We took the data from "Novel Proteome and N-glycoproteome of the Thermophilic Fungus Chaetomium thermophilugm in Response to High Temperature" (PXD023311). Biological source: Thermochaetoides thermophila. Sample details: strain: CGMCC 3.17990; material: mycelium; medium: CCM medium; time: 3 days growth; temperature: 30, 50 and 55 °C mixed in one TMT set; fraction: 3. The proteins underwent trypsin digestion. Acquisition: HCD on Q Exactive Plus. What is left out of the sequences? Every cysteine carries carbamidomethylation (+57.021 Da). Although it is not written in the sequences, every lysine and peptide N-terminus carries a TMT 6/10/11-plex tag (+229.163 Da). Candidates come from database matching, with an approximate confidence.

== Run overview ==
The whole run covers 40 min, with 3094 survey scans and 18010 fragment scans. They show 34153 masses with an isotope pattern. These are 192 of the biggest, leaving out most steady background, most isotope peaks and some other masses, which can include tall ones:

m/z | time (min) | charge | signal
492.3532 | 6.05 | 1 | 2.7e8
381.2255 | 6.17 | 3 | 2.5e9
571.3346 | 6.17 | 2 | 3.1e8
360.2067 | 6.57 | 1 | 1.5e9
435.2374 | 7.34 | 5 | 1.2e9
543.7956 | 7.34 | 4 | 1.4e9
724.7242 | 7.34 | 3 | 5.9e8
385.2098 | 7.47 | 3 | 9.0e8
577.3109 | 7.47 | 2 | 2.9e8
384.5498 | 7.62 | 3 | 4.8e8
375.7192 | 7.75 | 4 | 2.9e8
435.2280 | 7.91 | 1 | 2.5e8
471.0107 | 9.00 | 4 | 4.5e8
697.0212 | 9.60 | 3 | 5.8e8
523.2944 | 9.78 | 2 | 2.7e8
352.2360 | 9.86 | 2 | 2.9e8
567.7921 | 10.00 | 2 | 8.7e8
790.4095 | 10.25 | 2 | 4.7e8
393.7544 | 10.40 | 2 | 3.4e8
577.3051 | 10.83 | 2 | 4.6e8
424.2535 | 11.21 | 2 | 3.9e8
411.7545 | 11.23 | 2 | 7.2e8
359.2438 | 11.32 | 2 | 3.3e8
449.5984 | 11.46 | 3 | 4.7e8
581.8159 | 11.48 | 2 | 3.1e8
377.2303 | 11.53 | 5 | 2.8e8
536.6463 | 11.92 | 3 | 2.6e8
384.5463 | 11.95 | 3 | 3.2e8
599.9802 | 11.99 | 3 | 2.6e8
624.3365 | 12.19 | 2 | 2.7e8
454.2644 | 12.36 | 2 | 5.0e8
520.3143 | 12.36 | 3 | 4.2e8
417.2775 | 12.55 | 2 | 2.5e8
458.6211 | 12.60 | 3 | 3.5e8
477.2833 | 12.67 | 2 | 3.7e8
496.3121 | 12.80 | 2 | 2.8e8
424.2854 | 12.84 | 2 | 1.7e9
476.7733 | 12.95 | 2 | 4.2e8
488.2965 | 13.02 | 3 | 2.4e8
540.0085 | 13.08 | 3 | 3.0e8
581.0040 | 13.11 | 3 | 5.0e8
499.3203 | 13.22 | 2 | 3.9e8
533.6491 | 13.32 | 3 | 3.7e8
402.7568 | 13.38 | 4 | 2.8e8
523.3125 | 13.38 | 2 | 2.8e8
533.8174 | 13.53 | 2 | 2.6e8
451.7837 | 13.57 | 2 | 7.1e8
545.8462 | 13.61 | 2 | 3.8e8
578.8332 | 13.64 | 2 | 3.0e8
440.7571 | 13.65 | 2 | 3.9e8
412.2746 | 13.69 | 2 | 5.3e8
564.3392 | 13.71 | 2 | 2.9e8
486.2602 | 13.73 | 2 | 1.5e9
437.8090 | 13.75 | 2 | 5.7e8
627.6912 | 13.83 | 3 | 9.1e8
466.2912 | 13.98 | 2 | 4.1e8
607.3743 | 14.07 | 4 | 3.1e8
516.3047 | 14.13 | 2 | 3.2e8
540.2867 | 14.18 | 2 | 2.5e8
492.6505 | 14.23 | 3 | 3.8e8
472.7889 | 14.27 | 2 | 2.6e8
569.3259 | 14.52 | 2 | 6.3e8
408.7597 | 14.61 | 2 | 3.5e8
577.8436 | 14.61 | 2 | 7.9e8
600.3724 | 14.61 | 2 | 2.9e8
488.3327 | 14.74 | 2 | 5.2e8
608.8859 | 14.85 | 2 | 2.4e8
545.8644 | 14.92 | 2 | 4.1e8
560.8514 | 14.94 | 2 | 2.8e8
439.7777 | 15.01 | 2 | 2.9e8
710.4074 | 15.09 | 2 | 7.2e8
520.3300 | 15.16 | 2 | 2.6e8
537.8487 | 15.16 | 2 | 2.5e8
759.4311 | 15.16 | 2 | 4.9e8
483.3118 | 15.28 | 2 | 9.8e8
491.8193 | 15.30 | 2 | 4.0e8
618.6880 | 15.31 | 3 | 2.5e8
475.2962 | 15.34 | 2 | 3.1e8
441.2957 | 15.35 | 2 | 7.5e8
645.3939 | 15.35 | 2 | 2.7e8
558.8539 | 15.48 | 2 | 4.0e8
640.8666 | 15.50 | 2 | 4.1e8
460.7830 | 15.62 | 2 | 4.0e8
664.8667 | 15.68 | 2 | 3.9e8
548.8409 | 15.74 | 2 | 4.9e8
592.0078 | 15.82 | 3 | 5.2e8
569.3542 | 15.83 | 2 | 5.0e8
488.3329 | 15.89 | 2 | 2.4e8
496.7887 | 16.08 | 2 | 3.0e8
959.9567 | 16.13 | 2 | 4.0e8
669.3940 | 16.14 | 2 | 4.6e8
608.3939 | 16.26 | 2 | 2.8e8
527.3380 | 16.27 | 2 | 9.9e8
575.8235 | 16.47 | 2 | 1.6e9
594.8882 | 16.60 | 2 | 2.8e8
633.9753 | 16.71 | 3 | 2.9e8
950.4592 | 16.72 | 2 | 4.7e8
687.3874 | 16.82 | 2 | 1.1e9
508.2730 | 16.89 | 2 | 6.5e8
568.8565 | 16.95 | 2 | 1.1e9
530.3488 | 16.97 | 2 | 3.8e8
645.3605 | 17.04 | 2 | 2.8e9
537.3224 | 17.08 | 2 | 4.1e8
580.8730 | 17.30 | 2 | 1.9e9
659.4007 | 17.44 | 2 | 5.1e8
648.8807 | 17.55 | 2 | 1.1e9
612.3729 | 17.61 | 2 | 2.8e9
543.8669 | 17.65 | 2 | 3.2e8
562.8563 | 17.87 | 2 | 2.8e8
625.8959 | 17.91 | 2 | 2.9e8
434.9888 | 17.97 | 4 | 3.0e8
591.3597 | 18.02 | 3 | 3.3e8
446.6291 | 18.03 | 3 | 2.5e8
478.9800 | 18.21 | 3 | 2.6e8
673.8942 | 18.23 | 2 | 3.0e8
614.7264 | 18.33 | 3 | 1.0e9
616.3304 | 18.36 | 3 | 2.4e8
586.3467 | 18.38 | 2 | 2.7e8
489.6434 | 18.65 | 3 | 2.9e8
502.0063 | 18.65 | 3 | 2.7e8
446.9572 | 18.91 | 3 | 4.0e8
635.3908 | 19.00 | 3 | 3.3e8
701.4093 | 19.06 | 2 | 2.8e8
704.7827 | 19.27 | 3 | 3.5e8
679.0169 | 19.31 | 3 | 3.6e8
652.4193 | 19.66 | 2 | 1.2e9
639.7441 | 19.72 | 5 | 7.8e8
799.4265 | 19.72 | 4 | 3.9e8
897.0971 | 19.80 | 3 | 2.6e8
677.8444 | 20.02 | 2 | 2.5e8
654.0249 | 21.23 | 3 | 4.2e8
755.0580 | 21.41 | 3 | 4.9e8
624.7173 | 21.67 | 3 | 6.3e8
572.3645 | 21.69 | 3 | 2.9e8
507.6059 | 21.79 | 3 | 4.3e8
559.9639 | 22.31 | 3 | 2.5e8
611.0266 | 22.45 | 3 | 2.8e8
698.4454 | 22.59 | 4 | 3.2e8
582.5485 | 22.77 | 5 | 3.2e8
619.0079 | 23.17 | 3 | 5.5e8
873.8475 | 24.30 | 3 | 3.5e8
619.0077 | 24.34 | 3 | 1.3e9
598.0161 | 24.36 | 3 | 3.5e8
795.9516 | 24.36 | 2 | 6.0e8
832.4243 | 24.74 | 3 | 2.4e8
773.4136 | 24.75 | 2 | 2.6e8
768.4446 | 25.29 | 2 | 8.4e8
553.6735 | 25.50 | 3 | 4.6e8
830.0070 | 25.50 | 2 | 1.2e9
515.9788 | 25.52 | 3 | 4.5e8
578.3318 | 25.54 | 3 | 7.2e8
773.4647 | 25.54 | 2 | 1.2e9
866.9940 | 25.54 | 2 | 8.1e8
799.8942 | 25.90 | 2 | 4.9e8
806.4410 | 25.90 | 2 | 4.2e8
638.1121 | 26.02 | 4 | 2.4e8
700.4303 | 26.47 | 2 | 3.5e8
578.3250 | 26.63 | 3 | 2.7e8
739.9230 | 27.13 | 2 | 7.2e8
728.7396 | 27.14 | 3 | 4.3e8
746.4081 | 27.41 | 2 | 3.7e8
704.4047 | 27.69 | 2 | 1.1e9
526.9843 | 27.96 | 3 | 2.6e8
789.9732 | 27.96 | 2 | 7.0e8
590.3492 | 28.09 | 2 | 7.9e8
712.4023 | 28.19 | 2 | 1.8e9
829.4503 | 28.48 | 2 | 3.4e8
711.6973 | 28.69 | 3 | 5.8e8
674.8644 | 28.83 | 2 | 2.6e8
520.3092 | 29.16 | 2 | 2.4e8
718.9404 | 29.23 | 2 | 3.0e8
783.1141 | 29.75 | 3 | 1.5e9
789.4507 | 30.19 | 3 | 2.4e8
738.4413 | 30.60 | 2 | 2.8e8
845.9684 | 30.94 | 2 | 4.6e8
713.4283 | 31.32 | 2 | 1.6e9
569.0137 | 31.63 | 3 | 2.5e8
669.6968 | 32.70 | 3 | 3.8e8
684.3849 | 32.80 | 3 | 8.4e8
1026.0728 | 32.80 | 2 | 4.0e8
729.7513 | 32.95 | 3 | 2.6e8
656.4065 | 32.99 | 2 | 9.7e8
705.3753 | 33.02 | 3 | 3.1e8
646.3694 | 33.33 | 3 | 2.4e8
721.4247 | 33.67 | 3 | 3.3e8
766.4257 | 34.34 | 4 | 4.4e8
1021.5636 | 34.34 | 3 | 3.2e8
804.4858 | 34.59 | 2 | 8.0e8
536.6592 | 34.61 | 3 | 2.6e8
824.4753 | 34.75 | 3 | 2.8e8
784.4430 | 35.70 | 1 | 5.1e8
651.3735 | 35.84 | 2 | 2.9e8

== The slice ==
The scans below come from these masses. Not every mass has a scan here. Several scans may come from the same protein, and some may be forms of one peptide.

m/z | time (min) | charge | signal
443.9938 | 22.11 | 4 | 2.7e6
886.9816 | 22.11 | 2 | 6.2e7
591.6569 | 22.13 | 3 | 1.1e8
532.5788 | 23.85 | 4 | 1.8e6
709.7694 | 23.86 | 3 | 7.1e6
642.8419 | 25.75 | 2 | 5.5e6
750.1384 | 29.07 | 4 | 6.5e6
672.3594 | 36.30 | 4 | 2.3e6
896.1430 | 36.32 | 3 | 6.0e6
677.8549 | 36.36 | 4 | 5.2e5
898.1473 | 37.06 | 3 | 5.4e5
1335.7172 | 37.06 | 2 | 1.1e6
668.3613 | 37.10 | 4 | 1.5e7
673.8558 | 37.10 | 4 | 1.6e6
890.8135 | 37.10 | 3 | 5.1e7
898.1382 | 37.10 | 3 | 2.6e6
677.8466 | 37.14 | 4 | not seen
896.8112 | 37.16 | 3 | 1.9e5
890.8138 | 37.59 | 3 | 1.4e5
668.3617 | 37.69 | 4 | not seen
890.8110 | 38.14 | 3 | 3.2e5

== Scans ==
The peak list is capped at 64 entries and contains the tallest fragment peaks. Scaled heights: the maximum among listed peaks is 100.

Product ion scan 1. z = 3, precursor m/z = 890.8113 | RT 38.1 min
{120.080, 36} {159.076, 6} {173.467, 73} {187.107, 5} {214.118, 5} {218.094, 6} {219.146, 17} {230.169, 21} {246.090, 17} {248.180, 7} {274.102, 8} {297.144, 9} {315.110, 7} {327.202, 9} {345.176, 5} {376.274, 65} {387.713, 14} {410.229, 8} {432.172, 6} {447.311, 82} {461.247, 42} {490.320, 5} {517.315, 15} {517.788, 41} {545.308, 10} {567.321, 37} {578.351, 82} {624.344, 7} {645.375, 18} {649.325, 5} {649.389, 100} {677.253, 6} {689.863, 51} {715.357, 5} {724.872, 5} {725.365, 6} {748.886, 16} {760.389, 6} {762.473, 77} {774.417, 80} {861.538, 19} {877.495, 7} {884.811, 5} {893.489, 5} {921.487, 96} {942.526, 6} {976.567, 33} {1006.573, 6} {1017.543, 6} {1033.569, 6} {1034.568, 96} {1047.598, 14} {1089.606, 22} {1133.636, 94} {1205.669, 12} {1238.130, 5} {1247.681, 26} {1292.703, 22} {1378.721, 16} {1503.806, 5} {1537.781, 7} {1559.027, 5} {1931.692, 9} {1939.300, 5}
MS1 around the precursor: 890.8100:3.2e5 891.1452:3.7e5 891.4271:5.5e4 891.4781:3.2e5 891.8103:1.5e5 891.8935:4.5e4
Ranking:
#1 STVQEFLVNMSASADVLAMAK | 99%
Source protein: Cytochrome b-c1 complex subunit Rieske, mitochondrial (CTHT_0036520, G0S7E0, Chaetomium thermophilum)
Explained peaks:
* 649.39 = y(4)
* 921.49 = b(6)
* 1034.57 = b(7)
* 1133.64 = b(8)
* 578.35 = y(3)
* 447.31 = y(2)
* 774.42 = b(5)
* 762.47 = y(5)
* 376.27 = y(1)
* 120.08 = imm F
* 976.57 = y(7)
* 1247.68 = b(9)
* 1292.70 = y(11)
* 230.17 = tag ion
* 861.54 = y(6)
* 645.38 = b(4)
* 246.09 = int. NM
* 1378.72 = b(10)
* 517.32 = b(3)
* 1047.60 = y(8)
* 1205.67 = y(10)
* 327.20 = int. LVN
* 274.10 = int. SAD
* 1537.78 = y(13)
* 1017.54 = b(7)-NH3
* 159.08 = int. SA
* 218.09 = int. NM-CO
* 1006.57 = a(7)
* 760.39 = y(13)-H2O++
* 214.12 = int. VN
* 884.81 = precursor-H2O+++
* 893.49 = a(6)

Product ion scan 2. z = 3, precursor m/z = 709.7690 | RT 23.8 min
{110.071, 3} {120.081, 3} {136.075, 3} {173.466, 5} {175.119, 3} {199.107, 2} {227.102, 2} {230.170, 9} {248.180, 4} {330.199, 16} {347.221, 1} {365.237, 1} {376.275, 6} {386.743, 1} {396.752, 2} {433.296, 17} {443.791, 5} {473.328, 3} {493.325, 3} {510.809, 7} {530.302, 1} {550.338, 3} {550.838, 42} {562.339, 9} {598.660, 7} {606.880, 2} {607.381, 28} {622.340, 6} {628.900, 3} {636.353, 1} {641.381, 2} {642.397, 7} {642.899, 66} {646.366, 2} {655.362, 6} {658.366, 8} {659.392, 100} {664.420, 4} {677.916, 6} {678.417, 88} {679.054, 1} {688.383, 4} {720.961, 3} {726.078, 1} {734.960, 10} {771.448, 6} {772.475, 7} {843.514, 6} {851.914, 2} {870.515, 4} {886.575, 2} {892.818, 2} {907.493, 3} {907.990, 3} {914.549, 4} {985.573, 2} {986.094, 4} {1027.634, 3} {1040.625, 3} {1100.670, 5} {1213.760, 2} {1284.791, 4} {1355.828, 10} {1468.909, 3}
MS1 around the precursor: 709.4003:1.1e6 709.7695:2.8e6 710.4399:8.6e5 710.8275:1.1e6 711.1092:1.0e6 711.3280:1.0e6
Ranking:
#1 AKVEVDLAAIPEGK | 99%
Source protein: Cytochrome b-c1 complex subunit Rieske, mitochondrial (CTHT_0036520, G0S7E0, Chaetomium thermophilum)
Explained peaks:
* 659.39 = y(4)
* 678.42 = b(9)++
* 642.90 = b(8)++
* 550.84 = b(6)++
* 607.38 = b(7)++
* 433.30 = y(2)
* 330.20 = y(4)++
* 734.96 = b(10)++
* 1355.83 = b(9)
* 230.17 = tag ion
* 562.34 = y(3)
* 772.48 = y(5)
* 376.28 = y(1)
* 843.51 = y(6)
* 443.79 = b(4)++
* 1100.67 = b(6)
* 1284.79 = b(8)
* 914.55 = y(7)
* 1468.91 = b(10)
* 1027.63 = y(8)
* 493.33 = b(5)++
* 199.11 = int. PE-CO
* 1213.76 = b(7)
* 227.10 = int. PE
* 641.38 = y(4)-H2O
* 886.58 = b(4)
* 386.74 = y(5)++

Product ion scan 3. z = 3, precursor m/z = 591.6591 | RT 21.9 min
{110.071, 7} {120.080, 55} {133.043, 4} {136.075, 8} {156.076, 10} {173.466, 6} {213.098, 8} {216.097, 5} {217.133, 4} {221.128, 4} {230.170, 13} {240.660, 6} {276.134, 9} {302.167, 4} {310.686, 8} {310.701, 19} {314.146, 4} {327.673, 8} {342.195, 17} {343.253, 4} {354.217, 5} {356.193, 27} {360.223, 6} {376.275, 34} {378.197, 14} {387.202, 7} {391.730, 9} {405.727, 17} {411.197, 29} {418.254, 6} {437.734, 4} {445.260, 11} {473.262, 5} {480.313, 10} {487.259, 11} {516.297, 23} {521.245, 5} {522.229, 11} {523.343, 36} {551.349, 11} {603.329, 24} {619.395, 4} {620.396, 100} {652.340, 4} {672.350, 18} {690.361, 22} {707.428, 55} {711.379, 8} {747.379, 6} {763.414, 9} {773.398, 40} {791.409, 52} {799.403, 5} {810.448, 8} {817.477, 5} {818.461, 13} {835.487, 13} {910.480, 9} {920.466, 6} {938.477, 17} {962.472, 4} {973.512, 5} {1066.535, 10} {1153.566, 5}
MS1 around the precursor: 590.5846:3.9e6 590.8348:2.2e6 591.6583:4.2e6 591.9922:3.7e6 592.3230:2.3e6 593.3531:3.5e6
Ranking:
#1 GSAASSTFQSPFK | 99%
Source protein: Cytochrome b-c1 complex subunit Rieske, mitochondrial (CTHT_0036520, G0S7E0, Chaetomium thermophilum)
Explained peaks:
* 620.40 = y(3)
* 120.08 = imm F
* 707.43 = y(4)
* 791.41 = b(7)
* 773.40 = b(7)-H2O
* 523.34 = y(2)
* 376.28 = y(1)
* 603.33 = b(5)
* 516.30 = b(4)
* 690.36 = b(6)
* 310.70 = y(3)++
* 672.35 = b(6)-H2O
* 938.48 = b(8)
* 230.17 = tag ion
* 835.49 = y(5)
* 818.46 = y(5)-NH3
* 445.26 = b(3)
* 1066.54 = b(9)
* 276.13 = int. FQ
* 763.41 = a(7)
* 910.48 = a(8)
* 920.47 = b(8)-H2O
* 817.48 = y(5)-H2O
* 354.22 = y(4)++
* 216.10 = int. QS
* 1153.57 = b(10)

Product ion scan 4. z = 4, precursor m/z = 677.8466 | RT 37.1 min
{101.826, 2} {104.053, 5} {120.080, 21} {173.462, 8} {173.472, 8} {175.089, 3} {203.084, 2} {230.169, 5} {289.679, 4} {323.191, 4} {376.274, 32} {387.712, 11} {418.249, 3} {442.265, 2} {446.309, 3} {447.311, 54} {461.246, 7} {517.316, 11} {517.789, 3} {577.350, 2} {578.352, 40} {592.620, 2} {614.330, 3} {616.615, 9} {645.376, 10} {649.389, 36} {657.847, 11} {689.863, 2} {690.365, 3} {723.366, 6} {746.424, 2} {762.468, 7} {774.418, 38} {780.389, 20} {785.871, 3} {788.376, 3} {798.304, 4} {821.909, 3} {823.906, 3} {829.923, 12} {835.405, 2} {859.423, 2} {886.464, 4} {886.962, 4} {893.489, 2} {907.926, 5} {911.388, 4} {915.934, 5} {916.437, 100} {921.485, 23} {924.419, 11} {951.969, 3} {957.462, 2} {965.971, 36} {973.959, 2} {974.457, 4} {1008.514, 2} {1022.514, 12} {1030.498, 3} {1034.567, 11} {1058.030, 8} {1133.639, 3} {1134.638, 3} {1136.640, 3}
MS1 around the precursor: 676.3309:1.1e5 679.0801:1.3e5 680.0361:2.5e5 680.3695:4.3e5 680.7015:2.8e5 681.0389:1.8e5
Relative to scan 1, this peptide measures about 37.95 Da heavier. Shared peaks include that scan's b(6), b(7), b(8), y(1), y(2), y(3), y(4) and y(5).
Ranking:
#1 STVQEFLVNMSASADVLAMAK plus a calcium ion in place of two protons (+37.947 Da), site not determined | 90%
Source protein: Cytochrome b-c1 complex subunit Rieske, mitochondrial (CTHT_0036520, G0S7E0, Chaetomium thermophilum)
Explained peaks:
* 447.31 = y(2)
* 578.35 = y(3)
* 774.42 = b(5)
* 649.39 = y(4)
* 376.27 = y(1)
* 921.49 = b(6)
* 120.08 = imm F
* 517.32 = b(3)
* 1034.57 = b(7)
* 645.38 = b(4)
* 762.47 = y(5)
* 230.17 = tag ion
* 104.05 = imm M
* 289.68 = y(3)++
* 1134.64 = b(8) isotope
* 788.38 = y(13)++
* 175.09 = int. AM-CO
* 418.25 = b(2)
* 1133.64 = b(8)
* 203.08 = int. AM
* 746.42 = a(5)
* 893.49 = a(6)

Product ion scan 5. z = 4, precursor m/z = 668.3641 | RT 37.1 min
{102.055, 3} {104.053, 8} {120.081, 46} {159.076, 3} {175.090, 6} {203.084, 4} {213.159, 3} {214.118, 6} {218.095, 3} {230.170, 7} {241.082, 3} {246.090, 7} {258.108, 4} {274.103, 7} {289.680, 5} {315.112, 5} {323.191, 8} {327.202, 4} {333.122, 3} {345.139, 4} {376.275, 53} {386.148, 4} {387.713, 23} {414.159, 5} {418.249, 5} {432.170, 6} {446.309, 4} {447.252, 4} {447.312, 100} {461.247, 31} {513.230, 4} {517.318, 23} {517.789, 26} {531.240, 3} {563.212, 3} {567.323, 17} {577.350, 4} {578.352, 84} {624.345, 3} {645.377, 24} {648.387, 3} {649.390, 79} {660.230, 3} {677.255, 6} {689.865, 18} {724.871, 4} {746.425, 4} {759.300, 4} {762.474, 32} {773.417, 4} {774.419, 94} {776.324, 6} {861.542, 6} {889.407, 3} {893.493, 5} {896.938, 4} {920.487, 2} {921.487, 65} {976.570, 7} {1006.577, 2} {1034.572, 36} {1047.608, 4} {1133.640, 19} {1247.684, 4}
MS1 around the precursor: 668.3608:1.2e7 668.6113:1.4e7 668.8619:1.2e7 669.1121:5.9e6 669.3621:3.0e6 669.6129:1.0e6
The same neutral mass as scan 1, in a different charge state. Recurring here: scan 1's y(1), y(2), y(3), y(4), y(5), y(6), y(7) and y(8).
Ranking:
#1 STVQEFLVNMSASADVLAMAK | 90%
Source protein: Cytochrome b-c1 complex subunit Rieske, mitochondrial (CTHT_0036520, G0S7E0, Chaetomium thermophilum)
Explained peaks:
* 447.31 = y(2)
* 774.42 = b(5)
* 578.35 = y(3)
* 649.39 = y(4)
* 921.49 = b(6)
* 376.28 = y(1)
* 120.08 = imm F
* 1034.57 = b(7)
* 762.47 = y(5)
* 645.38 = b(4)
* 517.32 = b(3)
* 1133.64 = b(8)
* 104.05 = imm M
* 230.17 = tag ion
* 976.57 = y(7)
* 274.10 = int. SAD
* 246.09 = int. NM
* 175.09 = int. AM-CO
* 861.54 = y(6)
* 214.12 = int. VN
* 289.68 = y(3)++
* 315.11 = int. NMS-H2O
* 893.49 = a(6)
* 418.25 = b(2)
* 1247.68 = b(9)
* 258.11 = int. QE
* 345.14 = int. ASAD
* 1047.61 = y(8)
* 746.43 = a(5)
* 203.08 = int. AM
* 327.20 = int. LVN
* 218.10 = int. NM-CO
* 159.08 = int. SA
* 333.12 = int. NMS
* 102.06 = imm E
* 213.16 = int. LV
* 1006.58 = a(7)

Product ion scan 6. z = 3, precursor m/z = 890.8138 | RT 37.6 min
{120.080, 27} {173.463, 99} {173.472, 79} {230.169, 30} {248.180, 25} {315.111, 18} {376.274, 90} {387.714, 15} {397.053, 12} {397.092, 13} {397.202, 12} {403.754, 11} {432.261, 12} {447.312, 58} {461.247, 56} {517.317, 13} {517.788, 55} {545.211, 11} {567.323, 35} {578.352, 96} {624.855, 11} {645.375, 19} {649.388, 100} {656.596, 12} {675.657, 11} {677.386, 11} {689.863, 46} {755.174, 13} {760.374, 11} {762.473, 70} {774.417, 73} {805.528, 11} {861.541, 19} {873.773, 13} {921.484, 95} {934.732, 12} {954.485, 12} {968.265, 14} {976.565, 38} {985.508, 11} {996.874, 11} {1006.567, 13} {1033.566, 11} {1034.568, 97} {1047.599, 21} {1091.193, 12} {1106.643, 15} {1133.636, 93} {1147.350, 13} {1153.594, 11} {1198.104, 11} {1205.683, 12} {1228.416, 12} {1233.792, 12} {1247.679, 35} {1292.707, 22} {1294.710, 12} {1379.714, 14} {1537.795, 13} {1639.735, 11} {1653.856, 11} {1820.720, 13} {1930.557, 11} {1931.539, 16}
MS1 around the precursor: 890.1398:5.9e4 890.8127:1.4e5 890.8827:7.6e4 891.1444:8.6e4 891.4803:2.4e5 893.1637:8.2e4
The same precursor as scan 1. Shared peaks include scan 1's y(4), y(5), y(6), y(7), y(8), y(10), y(11) and y(13).
Ranking:
#1 STVQEFLVNMSASADVLAMAK | 99%
Source protein: Cytochrome b-c1 complex subunit Rieske, mitochondrial (CTHT_0036520, G0S7E0, Chaetomium thermophilum)
Explained peaks:
* 649.39 = y(4)
* 1034.57 = b(7)
* 578.35 = y(3)
* 921.48 = b(6)
* 1133.64 = b(8)
* 376.27 = y(1)
* 774.42 = b(5)
* 762.47 = y(5)
* 447.31 = y(2)
* 976.57 = y(7)
* 1247.68 = b(9)
* 230.17 = tag ion
* 120.08 = imm F
* 1292.71 = y(11)
* 1047.60 = y(8)
* 645.38 = b(4)
* 861.54 = y(6)
* 517.32 = b(3)
* 1537.80 = y(13)
* 1205.68 = y(10)

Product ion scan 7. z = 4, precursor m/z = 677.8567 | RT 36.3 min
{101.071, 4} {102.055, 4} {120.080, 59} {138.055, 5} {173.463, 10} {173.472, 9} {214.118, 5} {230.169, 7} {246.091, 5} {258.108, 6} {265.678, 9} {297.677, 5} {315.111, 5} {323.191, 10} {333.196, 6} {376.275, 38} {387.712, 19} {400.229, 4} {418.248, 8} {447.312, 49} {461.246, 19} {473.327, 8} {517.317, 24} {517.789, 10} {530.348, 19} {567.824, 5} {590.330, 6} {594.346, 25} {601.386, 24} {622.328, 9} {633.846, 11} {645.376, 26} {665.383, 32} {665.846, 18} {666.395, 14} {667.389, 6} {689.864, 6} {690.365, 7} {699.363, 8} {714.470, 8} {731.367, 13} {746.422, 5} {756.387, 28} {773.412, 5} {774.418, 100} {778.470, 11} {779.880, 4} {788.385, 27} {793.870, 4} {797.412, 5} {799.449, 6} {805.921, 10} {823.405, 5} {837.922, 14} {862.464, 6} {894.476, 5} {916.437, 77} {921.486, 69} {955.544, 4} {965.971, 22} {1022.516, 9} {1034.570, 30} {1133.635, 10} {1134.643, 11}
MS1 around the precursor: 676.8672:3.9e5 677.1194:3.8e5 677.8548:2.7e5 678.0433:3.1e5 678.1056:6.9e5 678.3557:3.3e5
Compared with scan 5, the neutral mass is about 37.97 Da heavier. The peaks in common include scan 5's b(3), b(4), b(5), b(6), b(7), b(8), y(1) and y(2).
Ranking:
#1 STVQEFLVNMSASADVLAM(+15.99)AK, carrying a sodium ion in place of a proton (+21.982 Da) at an undetermined site | 90%
Source protein: Cytochrome b-c1 complex subunit Rieske, mitochondrial (CTHT_0036520, G0S7E0, Chaetomium thermophilum)
Explained peaks:
* 774.42 = b(5)
* 921.49 = b(6)
* 120.08 = imm F
* 447.31 = y(2)
* 376.28 = y(1)
* 665.38 = y(4)
* 1034.57 = b(7)
* 756.39 = y(13)-CH4SO++
* 788.39 = y(13)++
* 645.38 = b(4)
* 594.35 = y(3)
* 517.32 = b(3)
* 601.39 = y(4)-CH4SO
* 530.35 = y(3)-CH4SO
* 665.85 = y(11)++
* 837.92 = y(14)++
* 731.37 = y(12)++
* 778.47 = y(5)
* 633.85 = y(11)-CH4SO++
* 1134.64 = b(8) isotope
* 1133.64 = b(8)
* 805.92 = y(14)-CH4SO++
* 265.68 = y(3)-CH4SO++
* 622.33 = y(10)++
* 418.25 = b(2)
* 714.47 = y(5)-CH4SO
* 699.36 = y(12)-CH4SO++
* 230.17 = tag ion
* 333.20 = y(4)++
* 590.33 = y(10)-CH4SO++
* 258.11 = int. QE
* 246.09 = int. NM
* 297.68 = y(3)++
* 214.12 = int. VN
* 746.42 = a(5)
* 779.88 = y(13)-NH3++
* 101.07 = imm Q
* 102.06 = imm E

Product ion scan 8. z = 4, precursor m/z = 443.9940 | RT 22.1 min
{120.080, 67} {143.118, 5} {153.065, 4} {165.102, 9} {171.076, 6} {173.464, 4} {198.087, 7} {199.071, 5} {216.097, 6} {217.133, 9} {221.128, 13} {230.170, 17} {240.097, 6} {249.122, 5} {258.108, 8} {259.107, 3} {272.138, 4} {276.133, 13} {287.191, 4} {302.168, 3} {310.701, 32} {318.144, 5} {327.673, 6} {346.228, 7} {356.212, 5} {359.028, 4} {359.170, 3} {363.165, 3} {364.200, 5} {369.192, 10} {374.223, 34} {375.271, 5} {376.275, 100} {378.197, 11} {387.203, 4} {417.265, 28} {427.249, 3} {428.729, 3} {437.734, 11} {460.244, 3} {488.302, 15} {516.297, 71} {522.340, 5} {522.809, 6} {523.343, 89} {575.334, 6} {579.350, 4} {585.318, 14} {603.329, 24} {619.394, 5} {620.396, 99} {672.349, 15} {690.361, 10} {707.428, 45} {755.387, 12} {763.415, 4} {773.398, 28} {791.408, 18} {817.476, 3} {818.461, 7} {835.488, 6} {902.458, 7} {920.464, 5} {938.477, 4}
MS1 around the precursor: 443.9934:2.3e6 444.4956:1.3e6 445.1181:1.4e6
Same neutral mass as scan 3, at another charge and at about the same time. Recurring here: scan 3's b(7), b(8), y(1), y(2), y(3), y(3)++, y(4) and y(5).
Ranking:
#1 GSAASSTFQSPFK | 99%
Source protein: Cytochrome b-c1 complex subunit Rieske, mitochondrial (CTHT_0036520, G0S7E0, Chaetomium thermophilum)
Explained peaks:
* 376.28 = y(1)
* 620.40 = y(3)
* 523.34 = y(2)
* 516.30 = b(4)
* 120.08 = imm F
* 707.43 = y(4)
* 374.22 = b(2)
* 310.70 = y(3)++
* 773.40 = b(7)-H2O
* 417.27 = a(3)
* 603.33 = b(5)
* 791.41 = b(7)
* 230.17 = tag ion
* 672.35 = b(6)-H2O
* 488.30 = a(4)
* 585.32 = b(5)-H2O
* 276.13 = int. FQ
* 221.13 = int. TF-CO
* 690.36 = b(6)
* 818.46 = y(5)-NH3
* 346.23 = a(2)
* 198.09 = int. QS-H2O
* 216.10 = int. QS
* 835.49 = y(5)
* 575.33 = a(5)
* 356.21 = b(2)-H2O
* 249.12 = int. TF
* 920.46 = b(8)-H2O
* 763.42 = a(7)
* 287.19 = b(1)
* 938.48 = b(8)
* 363.17 = int. FQS
* 427.25 = b(3)-H2O
* 817.48 = y(5)-H2O

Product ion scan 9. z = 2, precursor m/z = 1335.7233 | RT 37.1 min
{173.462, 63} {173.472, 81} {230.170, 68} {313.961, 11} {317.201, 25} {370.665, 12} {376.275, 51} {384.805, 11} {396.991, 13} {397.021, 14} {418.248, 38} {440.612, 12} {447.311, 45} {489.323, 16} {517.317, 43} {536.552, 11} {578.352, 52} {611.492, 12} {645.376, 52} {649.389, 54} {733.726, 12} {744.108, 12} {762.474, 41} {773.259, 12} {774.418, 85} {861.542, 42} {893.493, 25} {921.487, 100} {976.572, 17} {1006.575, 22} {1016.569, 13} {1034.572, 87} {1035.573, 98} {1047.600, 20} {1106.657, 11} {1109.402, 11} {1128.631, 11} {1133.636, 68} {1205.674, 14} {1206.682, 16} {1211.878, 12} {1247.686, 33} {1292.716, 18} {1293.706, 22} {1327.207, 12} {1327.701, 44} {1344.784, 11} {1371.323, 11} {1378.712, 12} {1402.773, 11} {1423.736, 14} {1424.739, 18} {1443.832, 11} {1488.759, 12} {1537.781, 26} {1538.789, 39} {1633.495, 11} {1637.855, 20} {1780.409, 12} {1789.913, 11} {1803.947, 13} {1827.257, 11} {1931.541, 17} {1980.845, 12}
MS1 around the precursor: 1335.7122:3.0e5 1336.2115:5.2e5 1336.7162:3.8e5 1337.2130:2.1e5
The same neutral mass as scan 5, at another charge and at about the same time. Recurring here: that scan's y(1), y(2), y(3), y(4), y(5), y(6), y(7) and y(8).
Ranking:
#1 STVQEFLVNMSASADVLAMAK | 90%
Source protein: Cytochrome b-c1 complex subunit Rieske, mitochondrial (CTHT_0036520, G0S7E0, Chaetomium thermophilum)
Explained peaks:
* 921.49 = b(6)
* 1035.57 = b(7) isotope
* 1034.57 = b(7)
* 774.42 = b(5)
* 230.17 = tag ion
* 1133.64 = b(8)
* 649.39 = y(4)
* 578.35 = y(3)
* 645.38 = b(4)
* 376.28 = y(1)
* 447.31 = y(2)
* 517.32 = b(3)
* 861.54 = y(6)
* 762.47 = y(5)
* 1538.79 = y(13) isotope
* 418.25 = b(2)
* 1247.69 = b(9)
* 1537.78 = y(13)
* 893.49 = a(6)
* 317.20 = b(1)
* 1006.58 = a(7)
* 1047.60 = y(8)
* 1292.72 = y(11)
* 1424.74 = y(12) isotope
* 976.57 = y(7)
* 489.32 = a(3)
* 1206.68 = y(10) isotope
* 1205.67 = y(10)
* 1423.74 = y(12)
* 1016.57 = b(7)-H2O
* 1327.21 = precursor-NH3++
* 1378.71 = b(10)

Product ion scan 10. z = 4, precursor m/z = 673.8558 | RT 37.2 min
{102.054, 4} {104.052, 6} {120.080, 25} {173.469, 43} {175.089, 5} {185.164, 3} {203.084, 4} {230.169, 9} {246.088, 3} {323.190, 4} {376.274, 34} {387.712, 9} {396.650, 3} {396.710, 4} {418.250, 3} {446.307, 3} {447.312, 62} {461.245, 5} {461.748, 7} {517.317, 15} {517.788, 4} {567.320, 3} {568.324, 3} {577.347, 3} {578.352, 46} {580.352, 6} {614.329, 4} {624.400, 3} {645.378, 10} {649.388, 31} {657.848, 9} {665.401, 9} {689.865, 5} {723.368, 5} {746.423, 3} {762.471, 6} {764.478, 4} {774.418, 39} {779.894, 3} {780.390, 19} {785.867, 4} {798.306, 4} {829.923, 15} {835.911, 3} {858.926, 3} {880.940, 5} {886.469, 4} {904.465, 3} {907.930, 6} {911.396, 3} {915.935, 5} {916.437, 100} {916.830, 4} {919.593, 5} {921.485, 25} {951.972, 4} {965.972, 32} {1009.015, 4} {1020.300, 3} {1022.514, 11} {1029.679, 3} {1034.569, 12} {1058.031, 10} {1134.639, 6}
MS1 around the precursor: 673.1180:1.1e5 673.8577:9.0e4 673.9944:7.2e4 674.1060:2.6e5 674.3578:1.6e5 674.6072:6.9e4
Compared with scan 7, this peptide measures about 16.00 Da lighter. Recurring here: scan 7's b(2), b(3), b(4), b(5), b(6), b(7), y(1) and y(2). Moved by the same mass, divided by the ion's charge: scan 7's y(3) to 578.35, y(4) to 649.39, y(5) to 762.47, y(10)++ to 614.33, y(11)++ to 657.85.
Ranking:
#1 STVQEFLVNMSASADVLAMAK + a sodium ion in place of a proton (+21.982 Da) (site open) | 90%
Source protein: Cytochrome b-c1 complex subunit Rieske, mitochondrial (CTHT_0036520, G0S7E0, Chaetomium thermophilum)
Explained peaks:
* 447.31 = y(2)
* 578.35 = y(3)
* 774.42 = b(5)
* 376.27 = y(1)
* 649.39 = y(4)
* 921.49 = b(6)
* 120.08 = imm F
* 780.39 = y(13)++
* 829.92 = y(14)++
* 517.32 = b(3)
* 1034.57 = b(7)
* 645.38 = b(4)
* 230.17 = tag ion
* 657.85 = y(11)++
* 762.47 = y(5)
* 104.05 = imm M
* 175.09 = int. AM-CO
* 723.37 = y(12)++
* 614.33 = y(10)++
* 102.05 = imm E
* 203.08 = int. AM
* 886.47 = y(15)++
* 746.42 = a(5)
* 246.09 = int. NM
* 418.25 = b(2)
* 904.47 = b(6)-NH3

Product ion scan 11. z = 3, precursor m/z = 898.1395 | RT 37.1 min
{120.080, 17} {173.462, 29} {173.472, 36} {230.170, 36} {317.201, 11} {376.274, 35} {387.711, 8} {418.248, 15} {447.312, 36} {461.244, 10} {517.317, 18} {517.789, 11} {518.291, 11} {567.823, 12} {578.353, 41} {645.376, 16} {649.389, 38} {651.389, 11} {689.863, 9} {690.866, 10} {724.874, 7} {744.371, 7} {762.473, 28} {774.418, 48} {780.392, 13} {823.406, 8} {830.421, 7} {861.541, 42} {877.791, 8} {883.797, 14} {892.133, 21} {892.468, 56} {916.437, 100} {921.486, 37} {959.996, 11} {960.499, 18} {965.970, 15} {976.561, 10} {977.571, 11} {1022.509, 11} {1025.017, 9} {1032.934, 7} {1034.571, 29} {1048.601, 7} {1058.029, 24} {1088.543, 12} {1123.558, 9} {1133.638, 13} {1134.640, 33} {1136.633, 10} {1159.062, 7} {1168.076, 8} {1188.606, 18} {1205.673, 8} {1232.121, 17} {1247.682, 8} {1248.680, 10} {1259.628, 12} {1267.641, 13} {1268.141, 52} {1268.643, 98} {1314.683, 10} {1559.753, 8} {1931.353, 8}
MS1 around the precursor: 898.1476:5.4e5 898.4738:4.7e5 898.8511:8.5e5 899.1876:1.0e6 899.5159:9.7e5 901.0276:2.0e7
The same neutral mass and time as scan 10, whose b(5), b(6), b(7), y(2), y(3), y(4), y(5) and y(13)++ recur. So it is probably the same peptide, though this scan can't settle it alone.
Ranking: not identified

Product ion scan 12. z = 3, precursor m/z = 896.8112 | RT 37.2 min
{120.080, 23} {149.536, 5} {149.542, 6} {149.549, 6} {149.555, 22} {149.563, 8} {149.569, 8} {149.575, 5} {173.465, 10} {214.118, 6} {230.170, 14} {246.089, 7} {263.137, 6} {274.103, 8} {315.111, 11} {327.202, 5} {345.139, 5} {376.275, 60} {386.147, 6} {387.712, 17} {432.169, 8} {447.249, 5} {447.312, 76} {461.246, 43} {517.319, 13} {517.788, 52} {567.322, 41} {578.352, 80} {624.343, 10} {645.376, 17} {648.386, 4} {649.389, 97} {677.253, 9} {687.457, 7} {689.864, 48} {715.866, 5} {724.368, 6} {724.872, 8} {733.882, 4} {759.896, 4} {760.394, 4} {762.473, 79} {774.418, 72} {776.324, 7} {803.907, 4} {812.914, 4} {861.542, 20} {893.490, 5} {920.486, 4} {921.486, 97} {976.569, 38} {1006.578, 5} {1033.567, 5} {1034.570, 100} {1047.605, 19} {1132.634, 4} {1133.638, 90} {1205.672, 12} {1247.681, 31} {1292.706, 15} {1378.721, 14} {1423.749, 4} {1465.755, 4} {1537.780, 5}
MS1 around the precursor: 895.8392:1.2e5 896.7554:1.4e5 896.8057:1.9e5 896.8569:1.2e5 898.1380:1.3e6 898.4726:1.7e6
Ranking:
#1 STVQEFLVNM(+15.99)SASADVLAMAK as its M+2 isotope | 99%
Source protein: Cytochrome b-c1 complex subunit Rieske, mitochondrial (CTHT_0036520, G0S7E0, Chaetomium thermophilum)
Explained peaks:
* 1034.57 = b(7)
* 649.39 = y(4)
* 921.49 = b(6)
* 1133.64 = b(8)
* 578.35 = y(3)
* 762.47 = y(5)
* 447.31 = y(2)
* 774.42 = b(5)
* 376.28 = y(1)
* 976.57 = y(7)
* 1247.68 = b(9)
* 120.08 = imm F
* 861.54 = y(6)
* 1047.61 = y(8)
* 645.38 = b(4)
* 1292.71 = y(11)
* 230.17 = tag ion
* 517.32 = b(3)
* 1205.67 = y(10)
* 274.10 = int. SAD
* 214.12 = int. VN
* 893.49 = a(6)
* 1006.58 = a(7)
* 327.20 = int. LVN
* 345.14 = int. ASAD

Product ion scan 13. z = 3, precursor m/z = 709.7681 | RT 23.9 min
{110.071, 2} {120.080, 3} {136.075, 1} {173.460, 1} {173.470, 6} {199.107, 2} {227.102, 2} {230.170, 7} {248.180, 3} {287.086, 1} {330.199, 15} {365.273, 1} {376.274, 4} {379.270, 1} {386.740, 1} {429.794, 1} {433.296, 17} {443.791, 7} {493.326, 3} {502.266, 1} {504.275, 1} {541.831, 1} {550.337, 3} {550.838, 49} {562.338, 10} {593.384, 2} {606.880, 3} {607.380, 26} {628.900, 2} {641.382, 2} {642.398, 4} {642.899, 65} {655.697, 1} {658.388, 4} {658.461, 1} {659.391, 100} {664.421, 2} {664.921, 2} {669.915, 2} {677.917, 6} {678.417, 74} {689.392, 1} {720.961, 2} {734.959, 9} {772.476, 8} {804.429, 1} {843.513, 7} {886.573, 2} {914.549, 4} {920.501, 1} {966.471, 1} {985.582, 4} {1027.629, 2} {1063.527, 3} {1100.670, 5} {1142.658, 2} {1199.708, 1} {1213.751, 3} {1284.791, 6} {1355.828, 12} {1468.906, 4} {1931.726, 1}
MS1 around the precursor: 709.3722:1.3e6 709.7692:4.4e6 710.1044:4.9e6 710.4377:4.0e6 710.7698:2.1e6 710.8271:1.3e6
Same precursor as scan 2 and at about the same time. Shared peaks include that scan's y(3), y(4), y(4)++, y(5), y(5)++, y(6), y(7) and y(8).
Ranking:
#1 AKVEVDLAAIPEGK | 99%
Source protein: Cytochrome b-c1 complex subunit Rieske, mitochondrial (CTHT_0036520, G0S7E0, Chaetomium thermophilum)
Explained peaks:
* 659.39 = y(4)
* 678.42 = b(9)++
* 642.90 = b(8)++
* 550.84 = b(6)++
* 607.38 = b(7)++
* 433.30 = y(2)
* 330.20 = y(4)++
* 1355.83 = b(9)
* 562.34 = y(3)
* 734.96 = b(10)++
* 772.48 = y(5)
* 230.17 = tag ion
* 443.79 = b(4)++
* 843.51 = y(6)
* 1284.79 = b(8)
* 1100.67 = b(6)
* 914.55 = y(7)
* 376.27 = y(1)
* 1468.91 = b(10)
* 493.33 = b(5)++
* 1213.75 = b(7)
* 1027.63 = y(8)
* 227.10 = int. PE
* 641.38 = y(4)-H2O
* 886.57 = b(4)
* 1142.66 = y(9)
* 199.11 = int. PE-CO
* 386.74 = y(5)++
* 541.83 = b(6)-H2O++
* 658.46 = b(2)
* 379.27 = b(3)++

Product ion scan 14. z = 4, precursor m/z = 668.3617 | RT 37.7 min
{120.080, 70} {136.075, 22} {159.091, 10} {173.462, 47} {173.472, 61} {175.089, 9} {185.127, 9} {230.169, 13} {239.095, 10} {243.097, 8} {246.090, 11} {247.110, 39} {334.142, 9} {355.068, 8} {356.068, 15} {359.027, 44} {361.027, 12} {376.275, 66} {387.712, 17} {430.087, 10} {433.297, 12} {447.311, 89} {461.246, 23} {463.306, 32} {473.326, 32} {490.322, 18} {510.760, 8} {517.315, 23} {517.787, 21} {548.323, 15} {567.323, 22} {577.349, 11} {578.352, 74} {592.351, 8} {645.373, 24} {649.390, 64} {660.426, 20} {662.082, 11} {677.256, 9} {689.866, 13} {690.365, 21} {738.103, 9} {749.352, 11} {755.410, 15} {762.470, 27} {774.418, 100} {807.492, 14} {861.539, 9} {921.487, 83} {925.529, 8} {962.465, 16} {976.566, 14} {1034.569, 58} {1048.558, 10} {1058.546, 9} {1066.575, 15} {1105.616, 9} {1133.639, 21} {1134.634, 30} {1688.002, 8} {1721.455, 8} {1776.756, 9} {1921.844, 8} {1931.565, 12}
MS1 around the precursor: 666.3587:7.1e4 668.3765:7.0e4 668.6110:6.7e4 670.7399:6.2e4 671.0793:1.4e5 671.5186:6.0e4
The same neutral mass as scan 6, in a different charge state and at about the same time. Shared peaks include that scan's b(8), y(1), y(2), y(3), y(4), y(5), y(6) and y(7).
Ranking:
#1 STVQEFLVNMSASADVLAMAK | 99%
Source protein: Cytochrome b-c1 complex subunit Rieske, mitochondrial (CTHT_0036520, G0S7E0, Chaetomium thermophilum)
Explained peaks:
* 774.42 = b(5)
* 447.31 = y(2)
* 921.49 = b(6)
* 578.35 = y(3)
* 120.08 = imm F
* 376.28 = y(1)
* 649.39 = y(4)
* 1034.57 = b(7)
* 1134.63 = y(9)
* 762.47 = y(5)
* 645.37 = b(4)
* 517.32 = b(3)
* 1133.64 = b(8)
* 976.57 = y(7)
* 230.17 = tag ion
* 246.09 = int. NM
* 861.54 = y(6)
* 185.13 = int. LA

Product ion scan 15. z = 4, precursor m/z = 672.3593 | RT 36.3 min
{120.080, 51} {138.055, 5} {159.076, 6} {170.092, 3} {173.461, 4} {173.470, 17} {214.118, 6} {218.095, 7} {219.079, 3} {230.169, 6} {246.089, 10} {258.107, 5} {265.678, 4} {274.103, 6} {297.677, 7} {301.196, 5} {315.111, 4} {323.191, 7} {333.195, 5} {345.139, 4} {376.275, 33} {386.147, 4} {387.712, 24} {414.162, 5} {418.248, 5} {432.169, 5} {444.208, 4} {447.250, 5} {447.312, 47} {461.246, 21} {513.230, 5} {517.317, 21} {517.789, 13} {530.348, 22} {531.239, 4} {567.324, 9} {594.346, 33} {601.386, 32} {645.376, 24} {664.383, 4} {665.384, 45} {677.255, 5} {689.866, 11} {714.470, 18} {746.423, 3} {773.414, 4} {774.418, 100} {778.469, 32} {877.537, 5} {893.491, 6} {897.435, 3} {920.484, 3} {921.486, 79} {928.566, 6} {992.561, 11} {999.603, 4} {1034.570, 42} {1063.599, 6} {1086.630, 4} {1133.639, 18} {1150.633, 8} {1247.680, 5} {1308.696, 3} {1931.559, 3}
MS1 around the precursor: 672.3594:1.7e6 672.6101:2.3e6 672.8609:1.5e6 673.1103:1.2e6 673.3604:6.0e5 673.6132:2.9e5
Relative to scan 9, this peptide measures about 15.98 Da heavier. Shared peaks include that scan's b(4), b(5), b(6), b(7), b(8), b(9), y(1) and y(2). Shifted by that mass: scan 9's y(5) to 778.47, y(6) to 877.54, y(7) to 992.56, y(8) to 1063.60, y(11) to 1308.70.
Ranking:
#1 STVQEFLVNMSASADVLAM(+15.99)AK | 99%
Source protein: Cytochrome b-c1 complex subunit Rieske, mitochondrial (CTHT_0036520, G0S7E0, Chaetomium thermophilum)
Explained peaks:
* 774.42 = b(5)
* 921.49 = b(6)
* 120.08 = imm F
* 447.31 = y(2)
* 665.38 = y(4)
* 1034.57 = b(7)
* 594.35 = y(3)
* 376.28 = y(1)
* 778.47 = y(5)
* 601.39 = y(4)-CH4SO
* 645.38 = b(4)
* 530.35 = y(3)-CH4SO
* 517.32 = b(3)
* 714.47 = y(5)-CH4SO
* 1133.64 = b(8)
* 992.56 = y(7)
* 246.09 = int. NM
* 1150.63 = y(9)
* 297.68 = y(3)++
* 218.10 = int. NM-CO
* 214.12 = int. VN
* 928.57 = y(7)-CH4SO
* 230.17 = tag ion
* 274.10 = int. SAD
* 1063.60 = y(8)
* 159.08 = int. SA
* 893.49 = a(6)
* 418.25 = b(2)
* 333.20 = y(4)++
* 258.11 = int. QE
* 877.54 = y(6)
* 1247.68 = b(9)
* 301.20 = y(4)-CH4SO++
* 265.68 = y(3)-CH4SO++
* 345.14 = int. ASAD
* 1086.63 = y(9)-CH4SO
* 999.60 = y(8)-CH4SO
* 1308.70 = y(11)
* 219.08 = int. MS
* 746.42 = a(5)

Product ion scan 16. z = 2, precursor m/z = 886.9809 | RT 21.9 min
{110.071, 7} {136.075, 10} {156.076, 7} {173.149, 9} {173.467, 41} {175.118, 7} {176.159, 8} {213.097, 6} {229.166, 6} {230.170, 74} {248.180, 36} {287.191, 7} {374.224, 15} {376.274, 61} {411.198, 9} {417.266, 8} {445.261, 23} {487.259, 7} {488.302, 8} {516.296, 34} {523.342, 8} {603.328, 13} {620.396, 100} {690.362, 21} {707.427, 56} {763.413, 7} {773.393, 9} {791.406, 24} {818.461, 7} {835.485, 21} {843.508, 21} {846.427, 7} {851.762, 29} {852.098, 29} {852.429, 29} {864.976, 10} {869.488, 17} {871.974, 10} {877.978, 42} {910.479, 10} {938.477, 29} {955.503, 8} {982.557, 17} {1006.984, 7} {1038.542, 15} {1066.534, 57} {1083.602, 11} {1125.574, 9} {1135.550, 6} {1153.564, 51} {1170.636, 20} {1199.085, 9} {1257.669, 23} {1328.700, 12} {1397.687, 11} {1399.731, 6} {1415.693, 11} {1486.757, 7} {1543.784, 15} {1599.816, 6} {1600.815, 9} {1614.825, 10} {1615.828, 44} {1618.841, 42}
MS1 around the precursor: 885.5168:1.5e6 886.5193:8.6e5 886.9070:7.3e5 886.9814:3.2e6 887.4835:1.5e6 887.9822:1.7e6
Same neutral mass as scan 8, in a different charge state and at about the same time. The peaks in common include scan 8's b(6), b(7), b(8), y(1), y(2), y(3), y(4) and y(5).
Ranking:
#1 GSAASSTFQSPFK | 99%
Source protein: Cytochrome b-c1 complex subunit Rieske, mitochondrial (CTHT_0036520, G0S7E0, Chaetomium thermophilum)
Explained peaks:
* 620.40 = y(3)
* 230.17 = tag ion
* 376.27 = y(1)
* 1066.53 = b(9)
* 707.43 = y(4)
* 1153.56 = b(10)
* 877.98 = precursor-H2O++
* 516.30 = b(4)
* 938.48 = b(8)
* 791.41 = b(7)
* 1257.67 = y(9)
* 445.26 = b(3)
* 690.36 = b(6)
* 835.49 = y(5)
* 1170.64 = y(8)
* 982.56 = y(6)
* 374.22 = b(2)
* 1038.54 = a(9)
* 603.33 = b(5)
* 1328.70 = y(10)
* 1083.60 = y(7)
* 1397.69 = b(12)
* 910.48 = a(8)
* 773.39 = b(7)-H2O
* 1125.57 = a(10)
* 523.34 = y(2)
* 417.27 = a(3)
* 488.30 = a(4)
* 287.19 = b(1)
* 818.46 = y(5)-NH3
* 1486.76 = y(12)
* 763.41 = a(7)
* 1135.55 = b(10)-H2O
* 1399.73 = y(11)

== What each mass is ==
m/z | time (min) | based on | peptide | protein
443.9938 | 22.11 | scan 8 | GSAASSTFQSPFK | Cytochrome b-c1 complex subunit Rieske, mitochondrial (G0S7E0)
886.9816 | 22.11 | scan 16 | GSAASSTFQSPFK | Cytochrome b-c1 complex subunit Rieske, mitochondrial (G0S7E0)
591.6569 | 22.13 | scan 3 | GSAASSTFQSPFK | Cytochrome b-c1 complex subunit Rieske, mitochondrial (G0S7E0)
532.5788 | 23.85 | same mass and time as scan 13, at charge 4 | AKVEVDLAAIPEGK | Cytochrome b-c1 complex subunit Rieske, mitochondrial (G0S7E0)
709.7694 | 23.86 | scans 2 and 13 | AKVEVDLAAIPEGK | Cytochrome b-c1 complex subunit Rieske, mitochondrial (G0S7E0)
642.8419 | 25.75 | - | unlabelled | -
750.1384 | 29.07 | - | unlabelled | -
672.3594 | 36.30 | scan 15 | STVQEFLVNMSASADVLAM(+15.99)AK | Cytochrome b-c1 complex subunit Rieske, mitochondrial (G0S7E0)
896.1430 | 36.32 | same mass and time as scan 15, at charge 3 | STVQEFLVNMSASADVLAM(+15.99)AK | Cytochrome b-c1 complex subunit Rieske, mitochondrial (G0S7E0)
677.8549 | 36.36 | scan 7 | STVQEFLVNMSASADVLAM(+15.99)AK with a sodium ion in place of a proton (+21.982 Da); the site is not settled | Cytochrome b-c1 complex subunit Rieske, mitochondrial (G0S7E0)
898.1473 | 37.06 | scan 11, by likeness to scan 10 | STVQEFLVNMSASADVLAMAK and a sodium ion in place of a proton (+21.982 Da), position not fixed by the fragments | Cytochrome b-c1 complex subunit Rieske, mitochondrial (G0S7E0)
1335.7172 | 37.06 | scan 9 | STVQEFLVNMSASADVLAMAK | Cytochrome b-c1 complex subunit Rieske, mitochondrial (G0S7E0)
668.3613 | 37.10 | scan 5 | STVQEFLVNMSASADVLAMAK | Cytochrome b-c1 complex subunit Rieske, mitochondrial (G0S7E0)
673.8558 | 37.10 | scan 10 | STVQEFLVNMSASADVLAMAK with a sodium ion in place of a proton (+21.982 Da); the site is not settled | Cytochrome b-c1 complex subunit Rieske, mitochondrial (G0S7E0)
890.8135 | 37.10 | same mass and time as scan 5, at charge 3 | STVQEFLVNMSASADVLAMAK | Cytochrome b-c1 complex subunit Rieske, mitochondrial (G0S7E0)
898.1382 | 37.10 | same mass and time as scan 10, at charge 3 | STVQEFLVNMSASADVLAMAK + a sodium ion in place of a proton (+21.982 Da) (site open) | Cytochrome b-c1 complex subunit Rieske, mitochondrial (G0S7E0)
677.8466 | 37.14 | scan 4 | STVQEFLVNMSASADVLAMAK and a calcium ion in place of two protons (+37.947 Da), position not fixed by the fragments | Cytochrome b-c1 complex subunit Rieske, mitochondrial (G0S7E0)
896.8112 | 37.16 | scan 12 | STVQEFLVNM(+15.99)SASADVLAMAK as its M+2 isotope | Cytochrome b-c1 complex subunit Rieske, mitochondrial (G0S7E0)
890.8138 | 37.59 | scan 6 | STVQEFLVNMSASADVLAMAK | Cytochrome b-c1 complex subunit Rieske, mitochondrial (G0S7E0)
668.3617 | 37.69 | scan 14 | STVQEFLVNMSASADVLAMAK | Cytochrome b-c1 complex subunit Rieske, mitochondrial (G0S7E0)
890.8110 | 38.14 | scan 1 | STVQEFLVNMSASADVLAMAK | Cytochrome b-c1 complex subunit Rieske, mitochondrial (G0S7E0)

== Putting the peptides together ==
- Scans 1, 2, 3, 4, 5, 6, 7, 8, 9, 10, 12, 13, 14, 15 and 16: 3 peptides of Cytochrome b-c1 complex subunit Rieske, mitochondrial (CTHT_0036520, G0S7E0, Chaetomium thermophilum). These scans cover residues 35-47 and 91-123 of its 235 residues.